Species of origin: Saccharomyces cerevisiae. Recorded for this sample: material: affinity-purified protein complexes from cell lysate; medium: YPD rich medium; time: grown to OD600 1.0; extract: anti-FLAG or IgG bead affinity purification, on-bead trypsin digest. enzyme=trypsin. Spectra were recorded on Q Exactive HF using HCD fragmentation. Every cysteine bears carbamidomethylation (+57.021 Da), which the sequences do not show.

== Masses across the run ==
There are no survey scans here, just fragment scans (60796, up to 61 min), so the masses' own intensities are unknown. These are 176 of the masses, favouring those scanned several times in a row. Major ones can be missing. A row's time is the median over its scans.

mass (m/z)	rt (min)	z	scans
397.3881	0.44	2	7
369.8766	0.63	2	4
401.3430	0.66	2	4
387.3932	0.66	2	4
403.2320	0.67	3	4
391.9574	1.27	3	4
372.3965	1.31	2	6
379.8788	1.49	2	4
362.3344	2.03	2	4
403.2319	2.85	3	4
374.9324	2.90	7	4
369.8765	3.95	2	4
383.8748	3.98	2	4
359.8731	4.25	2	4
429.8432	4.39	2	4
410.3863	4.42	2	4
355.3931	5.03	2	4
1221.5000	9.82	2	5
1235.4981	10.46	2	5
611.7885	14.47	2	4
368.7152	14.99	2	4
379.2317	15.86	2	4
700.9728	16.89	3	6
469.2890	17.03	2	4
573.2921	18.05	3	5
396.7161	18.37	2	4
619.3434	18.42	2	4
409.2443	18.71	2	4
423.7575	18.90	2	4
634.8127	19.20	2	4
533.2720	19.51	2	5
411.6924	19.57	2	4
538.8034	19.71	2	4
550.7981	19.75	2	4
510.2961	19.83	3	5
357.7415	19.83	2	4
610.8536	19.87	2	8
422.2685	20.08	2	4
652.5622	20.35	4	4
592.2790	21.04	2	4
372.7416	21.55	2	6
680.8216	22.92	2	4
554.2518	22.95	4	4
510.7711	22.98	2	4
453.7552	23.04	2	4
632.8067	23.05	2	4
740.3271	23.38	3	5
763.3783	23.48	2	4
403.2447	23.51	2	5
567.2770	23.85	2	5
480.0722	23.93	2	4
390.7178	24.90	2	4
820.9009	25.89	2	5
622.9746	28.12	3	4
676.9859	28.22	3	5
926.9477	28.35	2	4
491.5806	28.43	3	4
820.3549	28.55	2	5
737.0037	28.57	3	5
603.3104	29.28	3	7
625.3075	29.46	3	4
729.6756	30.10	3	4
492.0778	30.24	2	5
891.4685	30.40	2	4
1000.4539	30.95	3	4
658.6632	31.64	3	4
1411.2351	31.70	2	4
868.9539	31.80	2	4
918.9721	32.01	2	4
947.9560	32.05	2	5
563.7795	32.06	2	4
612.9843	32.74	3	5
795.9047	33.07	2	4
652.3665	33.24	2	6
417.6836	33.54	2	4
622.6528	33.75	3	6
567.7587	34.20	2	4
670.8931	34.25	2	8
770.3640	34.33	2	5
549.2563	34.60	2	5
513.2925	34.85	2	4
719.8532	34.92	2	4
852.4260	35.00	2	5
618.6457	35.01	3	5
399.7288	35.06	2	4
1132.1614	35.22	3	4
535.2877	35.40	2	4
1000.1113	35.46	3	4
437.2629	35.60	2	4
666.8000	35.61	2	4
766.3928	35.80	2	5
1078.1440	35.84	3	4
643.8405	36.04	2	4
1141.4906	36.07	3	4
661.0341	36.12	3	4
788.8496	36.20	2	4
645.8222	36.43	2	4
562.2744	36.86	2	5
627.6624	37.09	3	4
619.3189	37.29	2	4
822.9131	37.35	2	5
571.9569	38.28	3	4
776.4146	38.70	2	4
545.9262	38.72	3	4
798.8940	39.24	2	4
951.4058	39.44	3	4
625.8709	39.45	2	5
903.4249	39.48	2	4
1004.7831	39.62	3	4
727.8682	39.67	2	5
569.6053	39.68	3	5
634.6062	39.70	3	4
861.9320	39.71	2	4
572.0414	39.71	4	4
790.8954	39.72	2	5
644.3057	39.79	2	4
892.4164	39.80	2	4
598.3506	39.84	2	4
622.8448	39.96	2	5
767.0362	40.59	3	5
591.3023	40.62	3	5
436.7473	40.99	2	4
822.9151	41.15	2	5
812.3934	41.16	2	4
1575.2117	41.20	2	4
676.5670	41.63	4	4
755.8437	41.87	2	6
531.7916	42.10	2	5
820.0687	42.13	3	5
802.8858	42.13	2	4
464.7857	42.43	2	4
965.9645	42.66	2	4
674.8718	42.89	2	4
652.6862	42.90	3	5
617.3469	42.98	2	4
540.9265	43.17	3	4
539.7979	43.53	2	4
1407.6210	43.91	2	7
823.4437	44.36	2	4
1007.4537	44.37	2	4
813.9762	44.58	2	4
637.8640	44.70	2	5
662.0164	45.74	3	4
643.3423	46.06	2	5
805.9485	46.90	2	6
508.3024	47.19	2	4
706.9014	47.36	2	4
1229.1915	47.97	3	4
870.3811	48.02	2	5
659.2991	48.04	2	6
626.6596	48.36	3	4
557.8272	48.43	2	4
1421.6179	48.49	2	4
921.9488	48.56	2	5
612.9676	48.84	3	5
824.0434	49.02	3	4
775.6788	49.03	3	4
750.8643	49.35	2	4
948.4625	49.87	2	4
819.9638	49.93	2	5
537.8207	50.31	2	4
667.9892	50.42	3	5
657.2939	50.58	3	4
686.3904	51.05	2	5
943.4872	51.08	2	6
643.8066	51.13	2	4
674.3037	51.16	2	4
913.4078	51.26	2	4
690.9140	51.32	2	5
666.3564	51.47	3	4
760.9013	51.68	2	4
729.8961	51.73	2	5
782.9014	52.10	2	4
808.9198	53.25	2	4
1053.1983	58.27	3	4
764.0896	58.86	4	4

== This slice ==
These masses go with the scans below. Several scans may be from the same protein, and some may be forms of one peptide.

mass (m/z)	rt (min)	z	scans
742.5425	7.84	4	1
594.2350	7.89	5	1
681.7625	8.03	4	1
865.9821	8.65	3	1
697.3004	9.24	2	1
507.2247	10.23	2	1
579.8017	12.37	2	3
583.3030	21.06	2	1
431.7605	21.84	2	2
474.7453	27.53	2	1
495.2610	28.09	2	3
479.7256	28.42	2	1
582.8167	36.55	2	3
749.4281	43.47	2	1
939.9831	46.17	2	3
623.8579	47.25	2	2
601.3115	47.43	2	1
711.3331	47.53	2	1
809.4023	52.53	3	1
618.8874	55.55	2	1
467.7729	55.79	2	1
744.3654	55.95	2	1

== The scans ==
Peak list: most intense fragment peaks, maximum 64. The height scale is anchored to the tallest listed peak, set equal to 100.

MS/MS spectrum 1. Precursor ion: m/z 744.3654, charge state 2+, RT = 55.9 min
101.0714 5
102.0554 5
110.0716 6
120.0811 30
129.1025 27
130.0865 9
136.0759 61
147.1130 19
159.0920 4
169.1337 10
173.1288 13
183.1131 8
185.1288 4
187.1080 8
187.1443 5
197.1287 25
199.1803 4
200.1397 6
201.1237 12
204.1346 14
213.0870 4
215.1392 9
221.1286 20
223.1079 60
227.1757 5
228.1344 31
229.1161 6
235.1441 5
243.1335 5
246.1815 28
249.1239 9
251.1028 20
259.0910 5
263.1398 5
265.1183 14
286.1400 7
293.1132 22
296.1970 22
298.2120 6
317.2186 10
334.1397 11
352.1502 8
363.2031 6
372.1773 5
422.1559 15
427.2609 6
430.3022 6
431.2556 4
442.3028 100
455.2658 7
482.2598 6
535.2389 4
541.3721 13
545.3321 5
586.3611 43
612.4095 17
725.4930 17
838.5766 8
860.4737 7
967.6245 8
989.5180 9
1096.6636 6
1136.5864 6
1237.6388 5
Candidate: SYTFEDSLDLLGK
Confidence: 99%
From: Citrate synthase, mitochondrial (CIT1, P00890) (or a close relative)
Identified fragments:
147.1130  y1
204.1346  y2
317.2186  y3
430.3022  y4
545.3321  y5
860.4737  y8
989.5180  y9
1136.5864  y10
1237.6388  y11
251.1028  b2
352.1502  b3
129.1025  y1-H2O
130.0865  y1-NH3
187.1080  y2-NH3
334.1397  b3-H2O
223.1079  a2
102.0554  imm E
120.0811  imm F
136.0759  imm Y

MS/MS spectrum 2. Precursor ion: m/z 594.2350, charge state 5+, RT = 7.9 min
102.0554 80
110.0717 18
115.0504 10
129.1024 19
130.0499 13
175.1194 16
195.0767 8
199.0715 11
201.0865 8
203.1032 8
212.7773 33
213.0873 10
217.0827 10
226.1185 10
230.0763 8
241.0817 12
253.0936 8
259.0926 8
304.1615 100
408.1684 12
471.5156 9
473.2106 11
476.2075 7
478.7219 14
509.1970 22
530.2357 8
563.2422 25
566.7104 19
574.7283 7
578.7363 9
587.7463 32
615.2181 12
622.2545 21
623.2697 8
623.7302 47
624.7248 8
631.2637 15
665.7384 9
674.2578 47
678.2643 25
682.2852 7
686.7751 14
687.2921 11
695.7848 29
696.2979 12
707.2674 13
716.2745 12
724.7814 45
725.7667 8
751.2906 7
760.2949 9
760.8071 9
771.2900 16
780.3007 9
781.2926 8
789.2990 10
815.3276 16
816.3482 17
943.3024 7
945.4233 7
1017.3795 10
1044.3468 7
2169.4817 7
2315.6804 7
Candidate: DKKEDAEEGGDSEETTNDSDHDSGDER
Confidence: 99%
From: SIT4-associating protein SAP190 (SAP190, P36123)
Identified fragments:
175.1194  y1
304.1615  y2
476.2075  y4
563.2422  y5
678.2643  y6
815.3276  y7
408.1684  y7++
1017.3795  y9
509.1970  y9++
566.7104  y10++
623.7302  y11++
674.2578  y12++
724.7814  y13++
789.2990  y14++
945.4233  b8
473.2106  b8++
530.2357  b10++
587.7463  b11++
631.2637  b12++
695.7848  b13++
760.2949  b14++
615.2181  y11-NH3++
665.7384  y12-NH3++
716.2745  y13-NH3++
780.3007  y14-H2O++
226.1185  b2-H2O
578.7363  b11-H2O++
622.2545  b12-H2O++
686.7751  b13-H2O++
751.2906  b14-H2O++
115.0504  int(GG)
199.0715  int(SE-H2O)
201.0865  int(AE)
203.1032  int(TT)
217.0827  int(SE)
230.0763  int(ND)
241.0817  int(EE-H2O)
253.0936  int(DH)
259.0926  int(EE)
102.0554  imm E
110.0717  imm H

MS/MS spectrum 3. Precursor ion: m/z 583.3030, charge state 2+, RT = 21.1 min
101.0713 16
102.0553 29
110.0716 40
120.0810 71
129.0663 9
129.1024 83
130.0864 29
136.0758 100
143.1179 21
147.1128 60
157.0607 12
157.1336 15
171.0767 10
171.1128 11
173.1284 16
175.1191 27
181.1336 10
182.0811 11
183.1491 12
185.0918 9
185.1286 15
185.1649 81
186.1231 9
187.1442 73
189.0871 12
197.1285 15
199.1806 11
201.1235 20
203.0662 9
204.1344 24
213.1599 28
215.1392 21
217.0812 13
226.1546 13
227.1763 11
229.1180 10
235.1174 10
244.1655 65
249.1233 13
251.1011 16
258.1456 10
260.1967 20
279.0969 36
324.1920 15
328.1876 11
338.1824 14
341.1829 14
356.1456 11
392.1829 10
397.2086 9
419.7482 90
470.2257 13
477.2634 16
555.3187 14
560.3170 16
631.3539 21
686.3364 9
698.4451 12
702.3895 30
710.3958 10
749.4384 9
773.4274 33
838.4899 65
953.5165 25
Candidate: YDIAAASLANR at M+1
Confidence: 85%
Not ruled out: other, probability 15%
From: Phospholipid-transporting ATPase DNF1 (DNF1, P32660)
Identified fragments:
175.1191  y1
560.3170  y5
631.3539  y6
702.3895  y7
773.4274  y8
279.0969  b2
392.1829  b3
251.1011  a2
136.0758  imm Y

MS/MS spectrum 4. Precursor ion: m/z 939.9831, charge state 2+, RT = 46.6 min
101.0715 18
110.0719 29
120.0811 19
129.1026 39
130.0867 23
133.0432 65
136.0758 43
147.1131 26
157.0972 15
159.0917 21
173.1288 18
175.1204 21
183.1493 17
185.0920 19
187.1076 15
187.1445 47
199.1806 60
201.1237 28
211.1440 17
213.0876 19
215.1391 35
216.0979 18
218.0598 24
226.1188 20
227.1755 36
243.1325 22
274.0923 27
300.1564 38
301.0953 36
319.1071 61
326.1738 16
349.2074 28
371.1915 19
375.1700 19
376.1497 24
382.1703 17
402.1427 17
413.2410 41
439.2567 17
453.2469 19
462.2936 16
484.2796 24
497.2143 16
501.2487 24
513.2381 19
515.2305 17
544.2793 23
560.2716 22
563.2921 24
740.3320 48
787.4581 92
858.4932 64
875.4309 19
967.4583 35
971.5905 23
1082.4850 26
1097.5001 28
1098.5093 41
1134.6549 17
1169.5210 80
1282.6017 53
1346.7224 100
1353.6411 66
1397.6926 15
Candidate: IIEGIALSDNLGGSNYSR
Confidence: 99%
From: Phospholipid-transporting ATPase DNF1 (DNF1, P32660)
Identified fragments:
175.1204  y1
740.3320  y7
967.4583  y9
1082.4850  y10
1169.5210  y11
1282.6017  y12
1353.6411  y13
227.1755  b2
413.2410  b4
199.1806  a2
300.1564  int(IEG)
371.1915  int(EGIA)
136.0758  imm Y

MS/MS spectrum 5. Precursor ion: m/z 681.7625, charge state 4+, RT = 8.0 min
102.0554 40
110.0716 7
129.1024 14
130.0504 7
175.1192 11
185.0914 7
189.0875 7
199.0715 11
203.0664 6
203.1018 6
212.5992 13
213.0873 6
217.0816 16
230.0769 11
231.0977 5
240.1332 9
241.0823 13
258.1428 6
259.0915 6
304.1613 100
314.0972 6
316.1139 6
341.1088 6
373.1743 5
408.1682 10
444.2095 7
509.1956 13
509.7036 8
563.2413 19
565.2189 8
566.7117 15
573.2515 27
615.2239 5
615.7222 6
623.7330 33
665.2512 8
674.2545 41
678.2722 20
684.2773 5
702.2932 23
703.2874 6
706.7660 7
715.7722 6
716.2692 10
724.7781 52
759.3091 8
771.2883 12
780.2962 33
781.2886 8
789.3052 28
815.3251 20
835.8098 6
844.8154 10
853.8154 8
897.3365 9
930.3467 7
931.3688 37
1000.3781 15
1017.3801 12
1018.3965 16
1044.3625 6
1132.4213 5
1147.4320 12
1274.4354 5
Compared with scan 2, the neutral mass is about 243.12 Da lighter. The peaks in common include scan 2's y7++, y9, y9++, y10++, y11++, y12++, y13++ and y14++. Moved by the same mass, divided by the ion's charge: scan 2's b8 to 702.2932 (b6 here), b12++ to 509.7036 (b10++ here).
Candidate: KEDAEEGGDSEETTNDSDHDSGDER
Confidence: 99%
From: SIT4-associating protein SAP190 (SAP190, P36123)
Identified fragments:
175.1192  y1
304.1613  y2
563.2413  y5
678.2722  y6
815.3251  y7
408.1682  y7++
930.3467  y8
1017.3801  y9
509.1956  y9++
1132.4213  y10
566.7117  y10++
623.7330  y11++
674.2545  y12++
724.7781  y13++
789.3052  y14++
853.8154  y15++
897.3365  y16++
258.1428  b2
373.1743  b3
444.2095  b4
573.2515  b5
702.2932  b6
759.3091  b7
931.3688  b9
1018.3965  b10
509.7036  b10++
1147.4320  b11
615.2239  y11-NH3++
665.2512  y12-H2O++
715.7722  y13-H2O++
716.2692  y13-NH3++
780.2962  y14-H2O++
844.8154  y15-H2O++
240.1332  b2-H2O
684.2773  b6-H2O
1000.3781  b10-H2O
565.2189  b11-H2O++
185.0914  int(TT-H2O)
189.0875  int(SE-CO)
199.0715  int(SE-H2O)
203.0664  int(DS)
203.1018  int(TT)
213.0873  int(ET-H2O)
217.0816  int(SE)
230.0769  int(ND)
231.0977  int(ET)
241.0823  int(EE-H2O)
259.0915  int(EE)
316.1139  int(EDA)
102.0554  imm E
110.0716  imm H
615.7222  y11-NH3++ isotope

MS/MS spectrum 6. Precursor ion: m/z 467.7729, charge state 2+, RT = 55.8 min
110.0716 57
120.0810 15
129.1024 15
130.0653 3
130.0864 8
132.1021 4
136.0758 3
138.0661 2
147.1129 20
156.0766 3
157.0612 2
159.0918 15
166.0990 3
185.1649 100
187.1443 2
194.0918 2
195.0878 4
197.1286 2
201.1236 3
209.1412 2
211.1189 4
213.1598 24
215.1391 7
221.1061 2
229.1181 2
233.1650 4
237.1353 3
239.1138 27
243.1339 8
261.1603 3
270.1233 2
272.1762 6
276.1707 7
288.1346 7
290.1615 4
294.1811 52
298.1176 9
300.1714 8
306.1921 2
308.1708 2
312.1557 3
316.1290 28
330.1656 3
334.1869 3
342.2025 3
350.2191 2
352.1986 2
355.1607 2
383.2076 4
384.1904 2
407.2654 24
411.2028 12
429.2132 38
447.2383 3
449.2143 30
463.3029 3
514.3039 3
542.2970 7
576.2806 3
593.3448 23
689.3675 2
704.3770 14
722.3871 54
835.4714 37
Candidate: VLEWLFK
Confidence: 99%
From: Citrate synthase, mitochondrial (CIT1, P00890)
Identified fragments:
147.1129  y1
294.1811  y2
407.2654  y3
593.3448  y4
722.3871  y5
835.4714  y6
213.1598  b2
342.2025  b3
129.1024  y1-H2O
130.0864  y1-NH3
276.1707  y2-H2O
704.3770  y5-H2O
185.1649  a2
215.1391  int(LE-CO)
233.1650  int(LF-CO)
243.1339  int(LE)
261.1603  int(LF)
272.1762  int(WL-CO)
288.1346  int(EW-CO)
298.1176  int(EW-H2O)
300.1714  int(WL)
316.1290  int(EW)
411.2028  int(LEW-H2O)
429.2132  int(LEW)
447.2383  int(WLF)
542.2970  int(LEWL)
576.2806  int(EWLF)
120.0810  imm F
159.0918  imm W

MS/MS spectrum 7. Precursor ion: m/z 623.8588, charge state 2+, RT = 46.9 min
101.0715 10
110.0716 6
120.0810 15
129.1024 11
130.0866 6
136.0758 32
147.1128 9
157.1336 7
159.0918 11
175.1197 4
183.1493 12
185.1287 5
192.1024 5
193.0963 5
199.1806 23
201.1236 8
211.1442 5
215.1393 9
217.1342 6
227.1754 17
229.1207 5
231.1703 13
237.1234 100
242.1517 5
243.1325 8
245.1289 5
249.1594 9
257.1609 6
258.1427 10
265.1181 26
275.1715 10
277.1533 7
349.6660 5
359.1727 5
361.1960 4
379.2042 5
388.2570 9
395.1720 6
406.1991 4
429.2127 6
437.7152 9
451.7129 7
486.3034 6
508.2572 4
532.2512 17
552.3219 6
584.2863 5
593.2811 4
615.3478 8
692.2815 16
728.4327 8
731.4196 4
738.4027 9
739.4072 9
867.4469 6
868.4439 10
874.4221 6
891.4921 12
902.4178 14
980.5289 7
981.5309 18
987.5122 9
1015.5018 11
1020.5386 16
Candidate: ILEYIETPLR
Confidence: 99%
From: AP-1 complex subunit beta-1 (APL2, P36000)
Identified fragments:
175.1197  y1
486.3034  y4
615.3478  y5
728.4327  y6
891.4921  y7
1020.5386  y8
227.1754  b2
199.1806  a2
136.0758  imm Y

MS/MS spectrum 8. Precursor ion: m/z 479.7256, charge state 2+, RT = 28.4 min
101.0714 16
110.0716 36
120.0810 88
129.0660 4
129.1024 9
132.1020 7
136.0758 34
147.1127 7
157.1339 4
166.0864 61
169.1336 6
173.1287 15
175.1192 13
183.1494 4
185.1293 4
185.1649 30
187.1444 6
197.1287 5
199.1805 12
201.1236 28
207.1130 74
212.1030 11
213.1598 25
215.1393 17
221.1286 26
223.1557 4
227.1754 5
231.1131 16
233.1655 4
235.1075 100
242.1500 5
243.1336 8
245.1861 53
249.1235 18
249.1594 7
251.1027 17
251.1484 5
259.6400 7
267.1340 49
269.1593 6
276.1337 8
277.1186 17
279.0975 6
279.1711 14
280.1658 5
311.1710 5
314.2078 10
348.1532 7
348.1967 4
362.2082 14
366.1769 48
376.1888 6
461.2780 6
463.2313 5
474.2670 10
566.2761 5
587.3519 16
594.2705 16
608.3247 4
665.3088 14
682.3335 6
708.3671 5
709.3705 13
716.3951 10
Candidate: DLHPMAQF
Confidence: 98%
From: Citrate synthase, mitochondrial (CIT1, P00890) (or a close relative)
Identified fragments:
166.0864  y1
366.1769  b3
463.2313  b4
594.2705  b5
665.3088  b6
276.1337  y2-H2O
277.1186  y2-NH3
348.1532  y3-NH3
201.1236  a2
566.2761  a5
101.0714  imm Q
110.0716  imm H
120.0810  imm F

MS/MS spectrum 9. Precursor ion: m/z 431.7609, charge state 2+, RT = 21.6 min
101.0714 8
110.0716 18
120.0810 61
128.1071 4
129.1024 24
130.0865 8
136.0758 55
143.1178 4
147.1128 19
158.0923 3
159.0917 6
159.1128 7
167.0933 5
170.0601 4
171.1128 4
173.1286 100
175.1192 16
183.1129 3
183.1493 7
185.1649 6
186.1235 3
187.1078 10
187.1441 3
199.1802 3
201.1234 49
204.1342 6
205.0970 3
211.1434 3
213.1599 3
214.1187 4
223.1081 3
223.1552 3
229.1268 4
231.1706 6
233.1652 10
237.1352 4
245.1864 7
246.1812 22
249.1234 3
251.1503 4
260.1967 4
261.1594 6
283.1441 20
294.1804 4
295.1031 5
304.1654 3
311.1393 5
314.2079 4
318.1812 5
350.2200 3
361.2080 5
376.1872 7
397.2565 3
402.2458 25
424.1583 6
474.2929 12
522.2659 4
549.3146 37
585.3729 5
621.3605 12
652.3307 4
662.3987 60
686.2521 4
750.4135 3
Candidate: TVLFGVAR
Confidence: 95%
From: Citrate synthase, mitochondrial (CIT1, P00890)
Identified fragments:
175.1192  y1
402.2458  y4
549.3146  y5
662.3987  y6
201.1234  b2
314.2079  b3
158.0923  y1-NH3
229.1268  y2-NH3
183.1129  b2-H2O
173.1286  a2
143.1178  int(VA-CO)
171.1128  int(VA)
185.1649  int(VL-CO)
205.0970  int(FG)
213.1599  int(VL)
233.1652  int(LF-CO)
261.1594  int(LF)
304.1654  int(FGV)
318.1812  int(LFG)
120.0810  imm F

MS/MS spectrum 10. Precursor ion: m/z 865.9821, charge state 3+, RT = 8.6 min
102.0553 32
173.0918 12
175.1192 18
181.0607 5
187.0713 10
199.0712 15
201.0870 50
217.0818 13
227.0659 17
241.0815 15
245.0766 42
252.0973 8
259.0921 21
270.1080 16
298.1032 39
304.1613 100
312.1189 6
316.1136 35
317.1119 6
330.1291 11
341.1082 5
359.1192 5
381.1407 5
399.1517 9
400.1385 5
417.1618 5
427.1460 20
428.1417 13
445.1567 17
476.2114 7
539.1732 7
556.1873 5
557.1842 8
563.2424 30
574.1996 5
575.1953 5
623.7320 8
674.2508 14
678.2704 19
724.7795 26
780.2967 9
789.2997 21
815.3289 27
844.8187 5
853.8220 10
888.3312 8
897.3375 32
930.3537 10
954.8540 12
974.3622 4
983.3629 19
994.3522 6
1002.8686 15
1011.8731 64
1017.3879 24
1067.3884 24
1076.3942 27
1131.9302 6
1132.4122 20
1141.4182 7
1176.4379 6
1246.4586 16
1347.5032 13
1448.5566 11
Relative to scan 5, the neutral mass is about 128.10 Da lighter. Shared peaks include scan 5's y9, y10, y11++, y12++, y13++, y14++, y15++ and y16++. Shifted by that mass: that scan's b3 to 245.0766 (b2 here), b4 to 316.1136 (b3 here), b5 to 445.1567 (b4 here), b6 to 574.1996 (b5 here).
Candidate: EDAEEGGDSEETTNDSDHDSGDER
Confidence: 99%
From: SIT4-associating protein SAP190 (SAP190, P36123)
Identified fragments:
175.1192  y1
304.1613  y2
476.2114  y4
563.2424  y5
678.2704  y6
815.3289  y7
930.3537  y8
1017.3879  y9
1132.4122  y10
1246.4586  y11
623.7320  y11++
1347.5032  y12
674.2508  y12++
1448.5566  y13
724.7795  y13++
789.2997  y14++
853.8220  y15++
897.3375  y16++
954.8540  y17++
983.3629  y18++
1011.8731  y19++
1076.3942  y20++
1176.4379  y22++
245.0766  b2
316.1136  b3
445.1567  b4
574.1996  b5
780.2967  y14-H2O++
844.8187  y15-H2O++
888.3312  y16-H2O++
974.3622  y18-H2O++
1002.8686  y19-H2O++
1067.3884  y20-H2O++
227.0659  b2-H2O
298.1032  b3-H2O
427.1460  b4-H2O
556.1873  b5-H2O
102.0553  a1
217.0818  a2
417.1618  a4
173.0918  int(AE-CO)
187.0713  int(DA)
201.0870  int(AE)
241.0815  int(EE-H2O)
259.0921  int(EE)
312.1189  int(AEE-H2O)
317.1119  int(NDS)
330.1291  int(AEE)
359.1192  int(EGGD)

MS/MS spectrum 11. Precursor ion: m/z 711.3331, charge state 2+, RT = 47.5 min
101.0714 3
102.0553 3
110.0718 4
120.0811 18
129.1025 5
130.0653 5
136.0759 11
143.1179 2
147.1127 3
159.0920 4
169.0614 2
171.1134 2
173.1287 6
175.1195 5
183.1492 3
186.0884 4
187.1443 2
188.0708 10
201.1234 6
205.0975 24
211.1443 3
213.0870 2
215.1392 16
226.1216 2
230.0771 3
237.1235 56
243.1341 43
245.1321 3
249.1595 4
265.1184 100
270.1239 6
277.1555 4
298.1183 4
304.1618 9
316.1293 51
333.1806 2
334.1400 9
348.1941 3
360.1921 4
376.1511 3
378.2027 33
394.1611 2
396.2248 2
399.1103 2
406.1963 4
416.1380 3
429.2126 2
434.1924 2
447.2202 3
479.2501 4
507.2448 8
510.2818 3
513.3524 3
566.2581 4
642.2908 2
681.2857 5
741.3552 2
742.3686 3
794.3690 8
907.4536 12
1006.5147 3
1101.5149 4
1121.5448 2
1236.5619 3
Candidate: ANDDVLLDFDER
Confidence: 90%
From: AP-1 complex subunit beta-1 (APL2, P36000)
Identified fragments:
175.1195  y1
304.1618  y2
566.2581  y4
681.2857  y5
794.3690  y6
907.4536  y7
1006.5147  y8
1121.5448  y9
1236.5619  y10
186.0884  b2
416.1380  b4
169.0614  b2-NH3
399.1103  b4-NH3
102.0553  imm E
120.0811  imm F

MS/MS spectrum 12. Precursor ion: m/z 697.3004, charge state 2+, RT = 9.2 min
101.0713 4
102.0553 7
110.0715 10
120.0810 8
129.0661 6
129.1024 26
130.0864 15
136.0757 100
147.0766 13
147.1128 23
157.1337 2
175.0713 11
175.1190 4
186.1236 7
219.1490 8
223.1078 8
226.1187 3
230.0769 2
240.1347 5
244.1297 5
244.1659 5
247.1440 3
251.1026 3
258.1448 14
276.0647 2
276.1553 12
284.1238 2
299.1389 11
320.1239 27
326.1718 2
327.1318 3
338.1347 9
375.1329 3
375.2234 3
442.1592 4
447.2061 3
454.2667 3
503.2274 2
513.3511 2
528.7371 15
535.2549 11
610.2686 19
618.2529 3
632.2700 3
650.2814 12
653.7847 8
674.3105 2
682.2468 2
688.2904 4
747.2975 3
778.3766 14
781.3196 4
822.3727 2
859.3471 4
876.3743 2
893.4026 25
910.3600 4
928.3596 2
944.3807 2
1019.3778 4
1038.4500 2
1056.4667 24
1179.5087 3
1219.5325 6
Candidate: SSYYDKDCVEK
Confidence: 99%
From: SIT4-associating protein SAP190 (SAP190, P36123)
Identified fragments:
147.1128  y1
276.1553  y2
375.2234  y3
535.2549  y4
650.2814  y5
778.3766  y6
893.4026  y7
447.2061  y7++
1056.4667  y8
528.7371  y8++
1219.5325  y9
610.2686  y9++
653.7847  y10++
175.0713  b2
338.1347  b3
859.3471  b7
1019.3778  b8
129.1024  y1-H2O
130.0864  y1-NH3
258.1448  y2-H2O
632.2700  y5-H2O
876.3743  y7-NH3
1038.4500  y8-H2O
320.1239  b3-H2O
147.0766  a2
688.2904  parent-H2O++
223.1078  int(SY-CO)
244.1297  int(DK)
251.1026  int(SY)
276.0647  int(DC)
299.1389  int(YY-CO)
327.1318  int(YY)
375.1329  int(DCV)
442.1592  int(YYD)
503.2274  int(KDCV)
102.0553  imm E
136.0757  imm Y

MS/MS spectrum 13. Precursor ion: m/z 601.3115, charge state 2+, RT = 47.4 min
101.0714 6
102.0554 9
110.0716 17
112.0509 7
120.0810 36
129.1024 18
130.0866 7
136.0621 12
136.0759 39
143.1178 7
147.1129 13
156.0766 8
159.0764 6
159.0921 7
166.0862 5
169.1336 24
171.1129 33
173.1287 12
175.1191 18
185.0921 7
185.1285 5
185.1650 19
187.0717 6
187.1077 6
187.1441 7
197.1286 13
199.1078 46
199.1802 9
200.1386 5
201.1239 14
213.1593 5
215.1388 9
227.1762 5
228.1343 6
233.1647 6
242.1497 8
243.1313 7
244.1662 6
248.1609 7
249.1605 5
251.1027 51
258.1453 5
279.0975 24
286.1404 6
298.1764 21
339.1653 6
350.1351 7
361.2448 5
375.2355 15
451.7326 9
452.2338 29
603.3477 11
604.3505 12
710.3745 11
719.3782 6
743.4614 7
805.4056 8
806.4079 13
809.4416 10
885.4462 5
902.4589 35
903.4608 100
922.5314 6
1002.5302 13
Candidate: DYLVDAYLTK at M+1
Confidence: 95%
From: SIT4-associating protein SAP190 (SAP190, P36123)
Identified fragments:
147.1129  y1
248.1609  y2
361.2448  y3
298.1764  y5++
710.3745  y6
809.4416  y7
922.5314  y8
279.0975  b2
129.1024  y1-H2O
130.0866  y1-NH3
251.1027  a2
286.1404  int(VDA)
350.1351  int(DAY)
136.0759  imm Y

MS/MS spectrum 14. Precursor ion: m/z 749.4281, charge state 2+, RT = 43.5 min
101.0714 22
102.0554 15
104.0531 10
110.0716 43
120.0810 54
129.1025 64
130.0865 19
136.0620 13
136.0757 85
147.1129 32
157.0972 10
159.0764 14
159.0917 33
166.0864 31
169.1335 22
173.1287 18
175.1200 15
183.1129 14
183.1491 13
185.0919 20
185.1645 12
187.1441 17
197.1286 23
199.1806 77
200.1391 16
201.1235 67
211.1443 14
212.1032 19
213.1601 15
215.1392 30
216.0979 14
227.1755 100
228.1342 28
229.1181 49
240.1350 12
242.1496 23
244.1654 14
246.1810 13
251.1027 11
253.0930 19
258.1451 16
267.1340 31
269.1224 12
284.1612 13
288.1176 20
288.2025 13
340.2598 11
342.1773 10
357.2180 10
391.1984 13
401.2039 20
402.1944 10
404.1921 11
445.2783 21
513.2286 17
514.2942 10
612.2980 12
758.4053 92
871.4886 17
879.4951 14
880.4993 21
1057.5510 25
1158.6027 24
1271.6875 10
Candidate: LLLTGEIPTDAQVK
Confidence: 99%
From: Citrate synthase, mitochondrial (CIT1, P00890)
Identified fragments:
147.1129  y1
246.1810  y2
445.2783  y4
758.4053  y7
871.4886  y8
1057.5510  y10
1158.6027  y11
1271.6875  y12
227.1755  b2
340.2598  b3
129.1025  y1-H2O
130.0865  y1-NH3
199.1806  a2
288.1176  int(TGE)
401.2039  int(LTGE)
513.2286  int(PTDAQ)
612.2980  int(PTDAQV)
101.0714  imm Q
102.0554  imm E

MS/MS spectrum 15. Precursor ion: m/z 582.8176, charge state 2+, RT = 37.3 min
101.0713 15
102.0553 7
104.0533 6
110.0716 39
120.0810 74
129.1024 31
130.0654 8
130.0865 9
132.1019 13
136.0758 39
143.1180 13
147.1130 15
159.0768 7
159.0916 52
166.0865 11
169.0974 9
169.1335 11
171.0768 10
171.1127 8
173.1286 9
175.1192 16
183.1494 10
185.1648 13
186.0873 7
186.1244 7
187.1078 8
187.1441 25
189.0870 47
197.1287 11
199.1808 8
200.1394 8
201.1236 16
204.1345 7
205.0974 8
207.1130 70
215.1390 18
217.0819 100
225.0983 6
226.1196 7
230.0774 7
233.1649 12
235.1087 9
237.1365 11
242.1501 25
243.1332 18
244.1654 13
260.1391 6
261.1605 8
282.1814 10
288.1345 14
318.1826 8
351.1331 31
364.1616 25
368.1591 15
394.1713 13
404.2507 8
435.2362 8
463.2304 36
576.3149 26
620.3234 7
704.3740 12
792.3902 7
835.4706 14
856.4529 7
Candidate: SEIPEHVIQL
Confidence: 55%
Not ruled out: other, probability 45%
From: Citrate synthase, mitochondrial (CIT1, P00890), if the peptide is right
Identified fragments:
132.1019  y1
835.4706  y7
217.0819  b2
792.3902  b7
242.1501  y2-H2O
243.1332  y2-NH3
189.0870  a2
364.1616  int(PEH)
463.2304  int(PEHV)
576.3149  int(PEHVI)
704.3740  int(PEHVIQ)
101.0713  imm Q
102.0553  imm E
110.0716  imm H

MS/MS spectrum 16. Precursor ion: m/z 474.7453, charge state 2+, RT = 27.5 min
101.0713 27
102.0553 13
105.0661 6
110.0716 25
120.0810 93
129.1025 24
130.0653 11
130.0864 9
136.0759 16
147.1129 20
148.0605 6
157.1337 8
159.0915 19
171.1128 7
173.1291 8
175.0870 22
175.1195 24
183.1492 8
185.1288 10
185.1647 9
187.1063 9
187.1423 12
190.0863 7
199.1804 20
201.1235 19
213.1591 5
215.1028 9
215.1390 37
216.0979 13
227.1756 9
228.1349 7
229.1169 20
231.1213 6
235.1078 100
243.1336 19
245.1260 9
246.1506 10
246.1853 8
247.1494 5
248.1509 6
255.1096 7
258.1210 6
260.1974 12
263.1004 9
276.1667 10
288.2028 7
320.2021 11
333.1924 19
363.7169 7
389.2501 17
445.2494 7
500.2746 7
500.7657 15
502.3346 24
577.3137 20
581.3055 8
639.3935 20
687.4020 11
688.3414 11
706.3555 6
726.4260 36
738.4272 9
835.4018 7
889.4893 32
Candidate: LEEPFWK
Confidence: 98%
From: SIT4-associating protein SAP190 (SAP190, P36123)
Identified fragments:
147.1129  y1
333.1924  y2
577.3137  y4
706.3555  y5
835.4018  y6
243.1336  b2
129.1025  y1-H2O
130.0864  y1-NH3
688.3414  y5-H2O
215.1390  a2
102.0553  imm E
120.0810  imm F
159.0915  imm W

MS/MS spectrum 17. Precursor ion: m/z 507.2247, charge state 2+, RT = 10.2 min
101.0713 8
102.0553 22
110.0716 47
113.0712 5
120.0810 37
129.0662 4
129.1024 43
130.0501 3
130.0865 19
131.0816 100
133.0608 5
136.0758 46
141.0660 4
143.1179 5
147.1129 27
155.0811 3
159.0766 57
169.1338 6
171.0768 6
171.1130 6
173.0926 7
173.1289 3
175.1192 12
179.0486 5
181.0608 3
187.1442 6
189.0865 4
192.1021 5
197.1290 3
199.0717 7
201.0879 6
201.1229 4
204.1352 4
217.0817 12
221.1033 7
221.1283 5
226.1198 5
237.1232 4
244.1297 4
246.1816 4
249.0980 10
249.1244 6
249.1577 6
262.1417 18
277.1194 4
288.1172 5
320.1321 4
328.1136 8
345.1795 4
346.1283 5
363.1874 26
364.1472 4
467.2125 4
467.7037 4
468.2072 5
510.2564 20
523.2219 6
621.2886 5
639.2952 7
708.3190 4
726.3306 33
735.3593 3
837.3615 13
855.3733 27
Candidate: SAESEFTDK
Confidence: 99%
From: SIT4-associating protein SAP190 (SAP190, P36123)
Identified fragments:
147.1129  y1
262.1417  y2
363.1874  y3
510.2564  y4
639.2952  y5
726.3306  y6
855.3733  y7
159.0766  b2
288.1172  b3
129.1024  y1-H2O
130.0865  y1-NH3
244.1297  y2-H2O
345.1795  y3-H2O
621.2886  y5-H2O
708.3190  y6-H2O
837.3615  y7-H2O
141.0660  b2-H2O
131.0816  a2
173.0926  int(AE-CO)
189.0865  int(ES-CO)
199.0717  int(ES-H2O)
201.0879  int(AE)
217.0817  int(ES)
221.1283  int(FT-CO)
249.1244  int(FT)
277.1194  int(EF)
102.0553  imm E
120.0810  imm F

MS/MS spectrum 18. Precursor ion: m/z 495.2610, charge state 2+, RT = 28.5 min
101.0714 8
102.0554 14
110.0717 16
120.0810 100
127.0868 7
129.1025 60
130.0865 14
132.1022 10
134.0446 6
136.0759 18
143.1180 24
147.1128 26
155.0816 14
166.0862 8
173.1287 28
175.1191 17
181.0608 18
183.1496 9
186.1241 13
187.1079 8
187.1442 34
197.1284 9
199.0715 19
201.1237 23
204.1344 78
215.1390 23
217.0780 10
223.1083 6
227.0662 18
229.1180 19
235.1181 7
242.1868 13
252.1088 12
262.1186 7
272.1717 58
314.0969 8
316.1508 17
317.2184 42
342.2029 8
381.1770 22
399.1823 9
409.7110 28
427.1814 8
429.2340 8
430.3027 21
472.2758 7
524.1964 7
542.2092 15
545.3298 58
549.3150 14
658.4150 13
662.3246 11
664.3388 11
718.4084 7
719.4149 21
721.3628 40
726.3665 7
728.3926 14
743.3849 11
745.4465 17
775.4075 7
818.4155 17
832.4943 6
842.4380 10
Compared with scan 1, this peptide measures about 498.21 Da lighter. The peaks in common include scan 1's y1, y2, y3, y4 and y5.
Candidate: EDSLDLLGK
Confidence: 99%
From: Citrate synthase, mitochondrial (CIT1, P00890) (or a close relative)
Identified fragments:
147.1128  y1
204.1344  y2
317.2184  y3
430.3027  y4
545.3298  y5
658.4150  y6
745.4465  y7
129.1025  y1-H2O
130.0865  y1-NH3
186.1241  y2-H2O
187.1079  y2-NH3
227.0662  b2-H2O
314.0969  b3-H2O
427.1814  b4-H2O
542.2092  b5-H2O
102.0554  a1
316.1508  int(DSL)
342.2029  int(LDL)
429.2340  int(SLDL)

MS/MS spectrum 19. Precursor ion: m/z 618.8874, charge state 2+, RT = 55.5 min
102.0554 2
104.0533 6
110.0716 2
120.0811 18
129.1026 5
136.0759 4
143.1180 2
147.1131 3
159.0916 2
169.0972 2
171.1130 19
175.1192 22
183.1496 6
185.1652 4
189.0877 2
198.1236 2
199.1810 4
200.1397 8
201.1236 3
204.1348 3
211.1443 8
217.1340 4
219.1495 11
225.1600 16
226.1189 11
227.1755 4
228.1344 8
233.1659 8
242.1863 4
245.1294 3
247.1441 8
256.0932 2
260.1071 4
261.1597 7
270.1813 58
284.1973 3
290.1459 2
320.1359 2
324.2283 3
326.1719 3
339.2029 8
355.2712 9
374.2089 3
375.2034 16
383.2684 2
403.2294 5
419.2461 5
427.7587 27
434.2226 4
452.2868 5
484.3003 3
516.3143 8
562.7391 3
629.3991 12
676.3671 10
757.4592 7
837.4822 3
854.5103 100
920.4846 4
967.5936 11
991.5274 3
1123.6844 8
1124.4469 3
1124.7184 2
Candidate: IGVLPQLIIDR
Confidence: 99%
From: Citrate synthase, mitochondrial (CIT1, P00890)
Identified fragments:
175.1192  y1
290.1459  y2
403.2294  y3
516.3143  y4
629.3991  y5
757.4592  y6
854.5103  y7
427.7587  y7++
967.5936  y8
484.3003  y8++
1123.6844  y10
171.1130  b2
270.1813  b3
383.2684  b4
837.4822  y7-NH3
419.2461  y7-NH3++
143.1180  a2
242.1863  a3
355.2712  a4
183.1496  int(LP-CO)
198.1236  int(PQ-CO)
199.1810  int(LI-CO)
211.1443  int(LP)
226.1189  int(PQ)
227.1755  int(LI)
339.2029  int(LPQ)
452.2868  int(LPQL)

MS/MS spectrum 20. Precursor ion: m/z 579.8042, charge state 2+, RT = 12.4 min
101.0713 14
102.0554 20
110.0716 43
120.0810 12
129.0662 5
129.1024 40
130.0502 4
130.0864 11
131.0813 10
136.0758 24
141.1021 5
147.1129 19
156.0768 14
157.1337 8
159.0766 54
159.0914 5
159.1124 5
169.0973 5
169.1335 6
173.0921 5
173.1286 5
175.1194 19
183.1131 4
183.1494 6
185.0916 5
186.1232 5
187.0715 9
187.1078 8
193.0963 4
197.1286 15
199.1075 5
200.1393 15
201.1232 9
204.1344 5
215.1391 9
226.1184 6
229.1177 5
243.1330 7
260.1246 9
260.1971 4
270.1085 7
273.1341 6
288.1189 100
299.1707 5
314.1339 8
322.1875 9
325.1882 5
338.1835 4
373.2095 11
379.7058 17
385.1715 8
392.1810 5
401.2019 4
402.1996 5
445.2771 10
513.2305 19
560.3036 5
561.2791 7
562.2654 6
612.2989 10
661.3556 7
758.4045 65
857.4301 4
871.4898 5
Against scan 14, this peptide measures about 339.25 Da lighter. The peaks in common include that scan's y1, y4, y7 and y8.
Candidate: TGEIPTDAQVK
Confidence: 99%
From: Citrate synthase, mitochondrial (CIT1, P00890)
Identified fragments:
147.1129  y1
445.2771  y4
560.3036  y5
661.3556  y6
758.4045  y7
379.7058  y7++
871.4898  y8
159.0766  b2
288.1189  b3
401.2019  b4
129.1024  y1-H2O
130.0864  y1-NH3
270.1085  b3-H2O
131.0813  a2
260.1246  a3
373.2095  a4
187.0715  int(GE)
199.1075  int(PT)
215.1391  int(EI-CO)
243.1330  int(EI)
299.1707  int(AQV)
314.1339  int(PTD)
385.1715  int(PTDA)
513.2305  int(PTDAQ)
612.2989  int(PTDAQV)
101.0713  imm Q
102.0554  imm E

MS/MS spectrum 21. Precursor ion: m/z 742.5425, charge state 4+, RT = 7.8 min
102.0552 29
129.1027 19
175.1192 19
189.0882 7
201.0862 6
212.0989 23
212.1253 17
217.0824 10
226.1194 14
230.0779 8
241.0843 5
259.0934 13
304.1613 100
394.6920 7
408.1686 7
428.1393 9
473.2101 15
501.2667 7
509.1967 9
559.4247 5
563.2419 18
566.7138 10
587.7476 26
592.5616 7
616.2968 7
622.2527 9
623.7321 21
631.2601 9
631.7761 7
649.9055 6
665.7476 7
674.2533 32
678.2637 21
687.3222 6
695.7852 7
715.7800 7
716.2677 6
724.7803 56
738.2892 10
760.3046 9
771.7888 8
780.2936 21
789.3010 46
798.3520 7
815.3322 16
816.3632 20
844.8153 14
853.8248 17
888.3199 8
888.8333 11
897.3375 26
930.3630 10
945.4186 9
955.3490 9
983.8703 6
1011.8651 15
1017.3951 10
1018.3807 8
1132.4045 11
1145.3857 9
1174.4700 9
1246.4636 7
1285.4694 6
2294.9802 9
Same neutral mass as scan 2, at another charge and at about the same time. Shared peaks include scan 2's y7++, y9, y9++, y10++, y11++, y12++, y13++ and y14++.
Candidate: DKKEDAEEGGDSEETTNDSDHDSGDER
Confidence: 98%
From: SIT4-associating protein SAP190 (SAP190, P36123)
Identified fragments:
175.1192  y1
304.1613  y2
563.2419  y5
678.2637  y6
815.3322  y7
408.1686  y7++
930.3630  y8
1017.3951  y9
509.1967  y9++
1132.4045  y10
566.7138  y10++
1246.4636  y11
623.7321  y11++
674.2533  y12++
724.7803  y13++
789.3010  y14++
853.8248  y15++
897.3375  y16++
1011.8651  y19++
501.2667  b4
616.2968  b5
687.3222  b6
816.3632  b7
945.4186  b8
473.2101  b8++
1174.4700  b11
587.7476  b11++
631.2601  b12++
695.7852  b13++
760.3046  b14++
665.7476  y12-NH3++
715.7800  y13-H2O++
716.2677  y13-NH3++
780.2936  y14-H2O++
844.8153  y15-H2O++
888.3199  y16-H2O++
888.8333  y16-NH3++
226.1194  b2-H2O
798.3520  b7-H2O
622.2527  b12-H2O++
738.2892  parent-NH3++++
189.0882  int(SE-CO)
201.0862  int(AE)
217.0824  int(SE)
230.0779  int(ND)
241.0843  int(EE-H2O)
259.0934  int(EE)
102.0552  imm E

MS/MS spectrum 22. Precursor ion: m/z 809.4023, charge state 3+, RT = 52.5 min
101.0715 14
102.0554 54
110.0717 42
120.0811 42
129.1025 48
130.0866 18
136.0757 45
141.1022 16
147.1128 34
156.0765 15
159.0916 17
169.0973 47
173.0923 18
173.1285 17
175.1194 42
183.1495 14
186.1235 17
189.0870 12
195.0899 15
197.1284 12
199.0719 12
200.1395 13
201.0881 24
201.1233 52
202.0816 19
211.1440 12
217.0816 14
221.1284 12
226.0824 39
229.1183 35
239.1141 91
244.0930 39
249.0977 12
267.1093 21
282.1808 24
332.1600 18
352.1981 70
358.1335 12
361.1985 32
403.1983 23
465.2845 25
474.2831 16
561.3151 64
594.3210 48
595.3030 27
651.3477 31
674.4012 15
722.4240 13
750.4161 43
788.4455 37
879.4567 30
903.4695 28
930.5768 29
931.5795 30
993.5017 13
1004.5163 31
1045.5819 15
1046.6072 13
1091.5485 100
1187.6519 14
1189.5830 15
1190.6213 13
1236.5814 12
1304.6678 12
Candidate: THILEGVENENVSTDNISLWR
Confidence: 99%
From: Phospholipid-transporting ATPase DNF1 (DNF1, P32660)
Identified fragments:
175.1194  y1
361.1985  y2
474.2831  y3
561.3151  y4
674.4012  y5
788.4455  y6
903.4695  y7
1004.5163  y8
1091.5485  y9
1190.6213  y10
1304.6678  y11
239.1141  b2
352.1981  b3
465.2845  b4
594.3210  b5
651.3477  b6
750.4161  b7
879.4567  b8
993.5017  b9
1236.5814  b11
722.4240  a7
173.1285  int(IS-CO)
189.0870  int(ST)
199.0719  int(TD-H2O)
201.1233  int(IS)
217.0816  int(TD)
226.0824  int(EN-H2O)
229.1183  int(VE)
244.0930  int(EN)
358.1335  int(NEN)
102.0554  imm E
110.0717  imm H
159.0916  imm W

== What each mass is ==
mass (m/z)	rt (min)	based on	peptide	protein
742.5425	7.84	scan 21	DKKEDAEEGGDSEETTNDSDHDSGDER	SAP190
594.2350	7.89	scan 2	DKKEDAEEGGDSEETTNDSDHDSGDER	SAP190
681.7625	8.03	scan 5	KEDAEEGGDSEETTNDSDHDSGDER	SAP190
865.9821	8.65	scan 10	EDAEEGGDSEETTNDSDHDSGDER	SAP190
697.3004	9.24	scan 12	SSYYDKDCVEK	SAP190
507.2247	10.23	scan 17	SAESEFTDK	SAP190
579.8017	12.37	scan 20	TGEIPTDAQVK	CIT1
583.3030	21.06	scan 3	YDIAAASLANR at M+1	DNF1
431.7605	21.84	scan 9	TVLFGVAR	CIT1
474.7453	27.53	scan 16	LEEPFWK	SAP190
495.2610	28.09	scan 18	EDSLDLLGK	CIT1 (or a close relative)
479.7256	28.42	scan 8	DLHPMAQF	CIT1 (or a close relative)
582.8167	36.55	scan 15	SEIPEHVIQL (uncertain)	CIT1, if the peptide is right
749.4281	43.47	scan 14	LLLTGEIPTDAQVK	CIT1
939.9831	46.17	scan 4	IIEGIALSDNLGGSNYSR	DNF1
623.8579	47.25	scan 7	ILEYIETPLR	APL2
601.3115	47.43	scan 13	DYLVDAYLTK at M+1	SAP190
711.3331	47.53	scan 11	ANDDVLLDFDER	APL2
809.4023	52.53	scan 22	THILEGVENENVSTDNISLWR	DNF1
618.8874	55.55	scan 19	IGVLPQLIIDR	CIT1
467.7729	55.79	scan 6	VLEWLFK	CIT1
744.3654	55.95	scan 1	SYTFEDSLDLLGK	CIT1 (or a close relative)

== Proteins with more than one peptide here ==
- Scans 1, 6, 8, 9, 14, 18, 19 and 20: 8 peptides of Citrate synthase, mitochondrial (CIT1, P00890). These scans cover residues 134-147, 173-180, 208-220, 319-325, 432-439 and 441-451 of its 479 residues. 3 of the peptides could also come from a close relative. Scan 15 may belong here too.
- Scans 2, 5, 10, 12, 13, 16, 17 and 21: 7 peptides of SIT4-associating protein SAP190 (SAP190, P36123). These scans cover residues 166-192, 536-546, 676-685, 741-747 and 864-872 of its 1033 residues.
- Scans 3, 4 and 22: 3 peptides of Phospholipid-transporting ATPase DNF1 (DNF1, P32660). These scans cover residues 277-297, 930-940 and 1447-1464 of its 1571 residues.
- Scans 7 and 11: 2 peptides of AP-1 complex subunit beta-1 (APL2, P36000). These scans cover residues 131-140 and 633-644 of its 726 residues.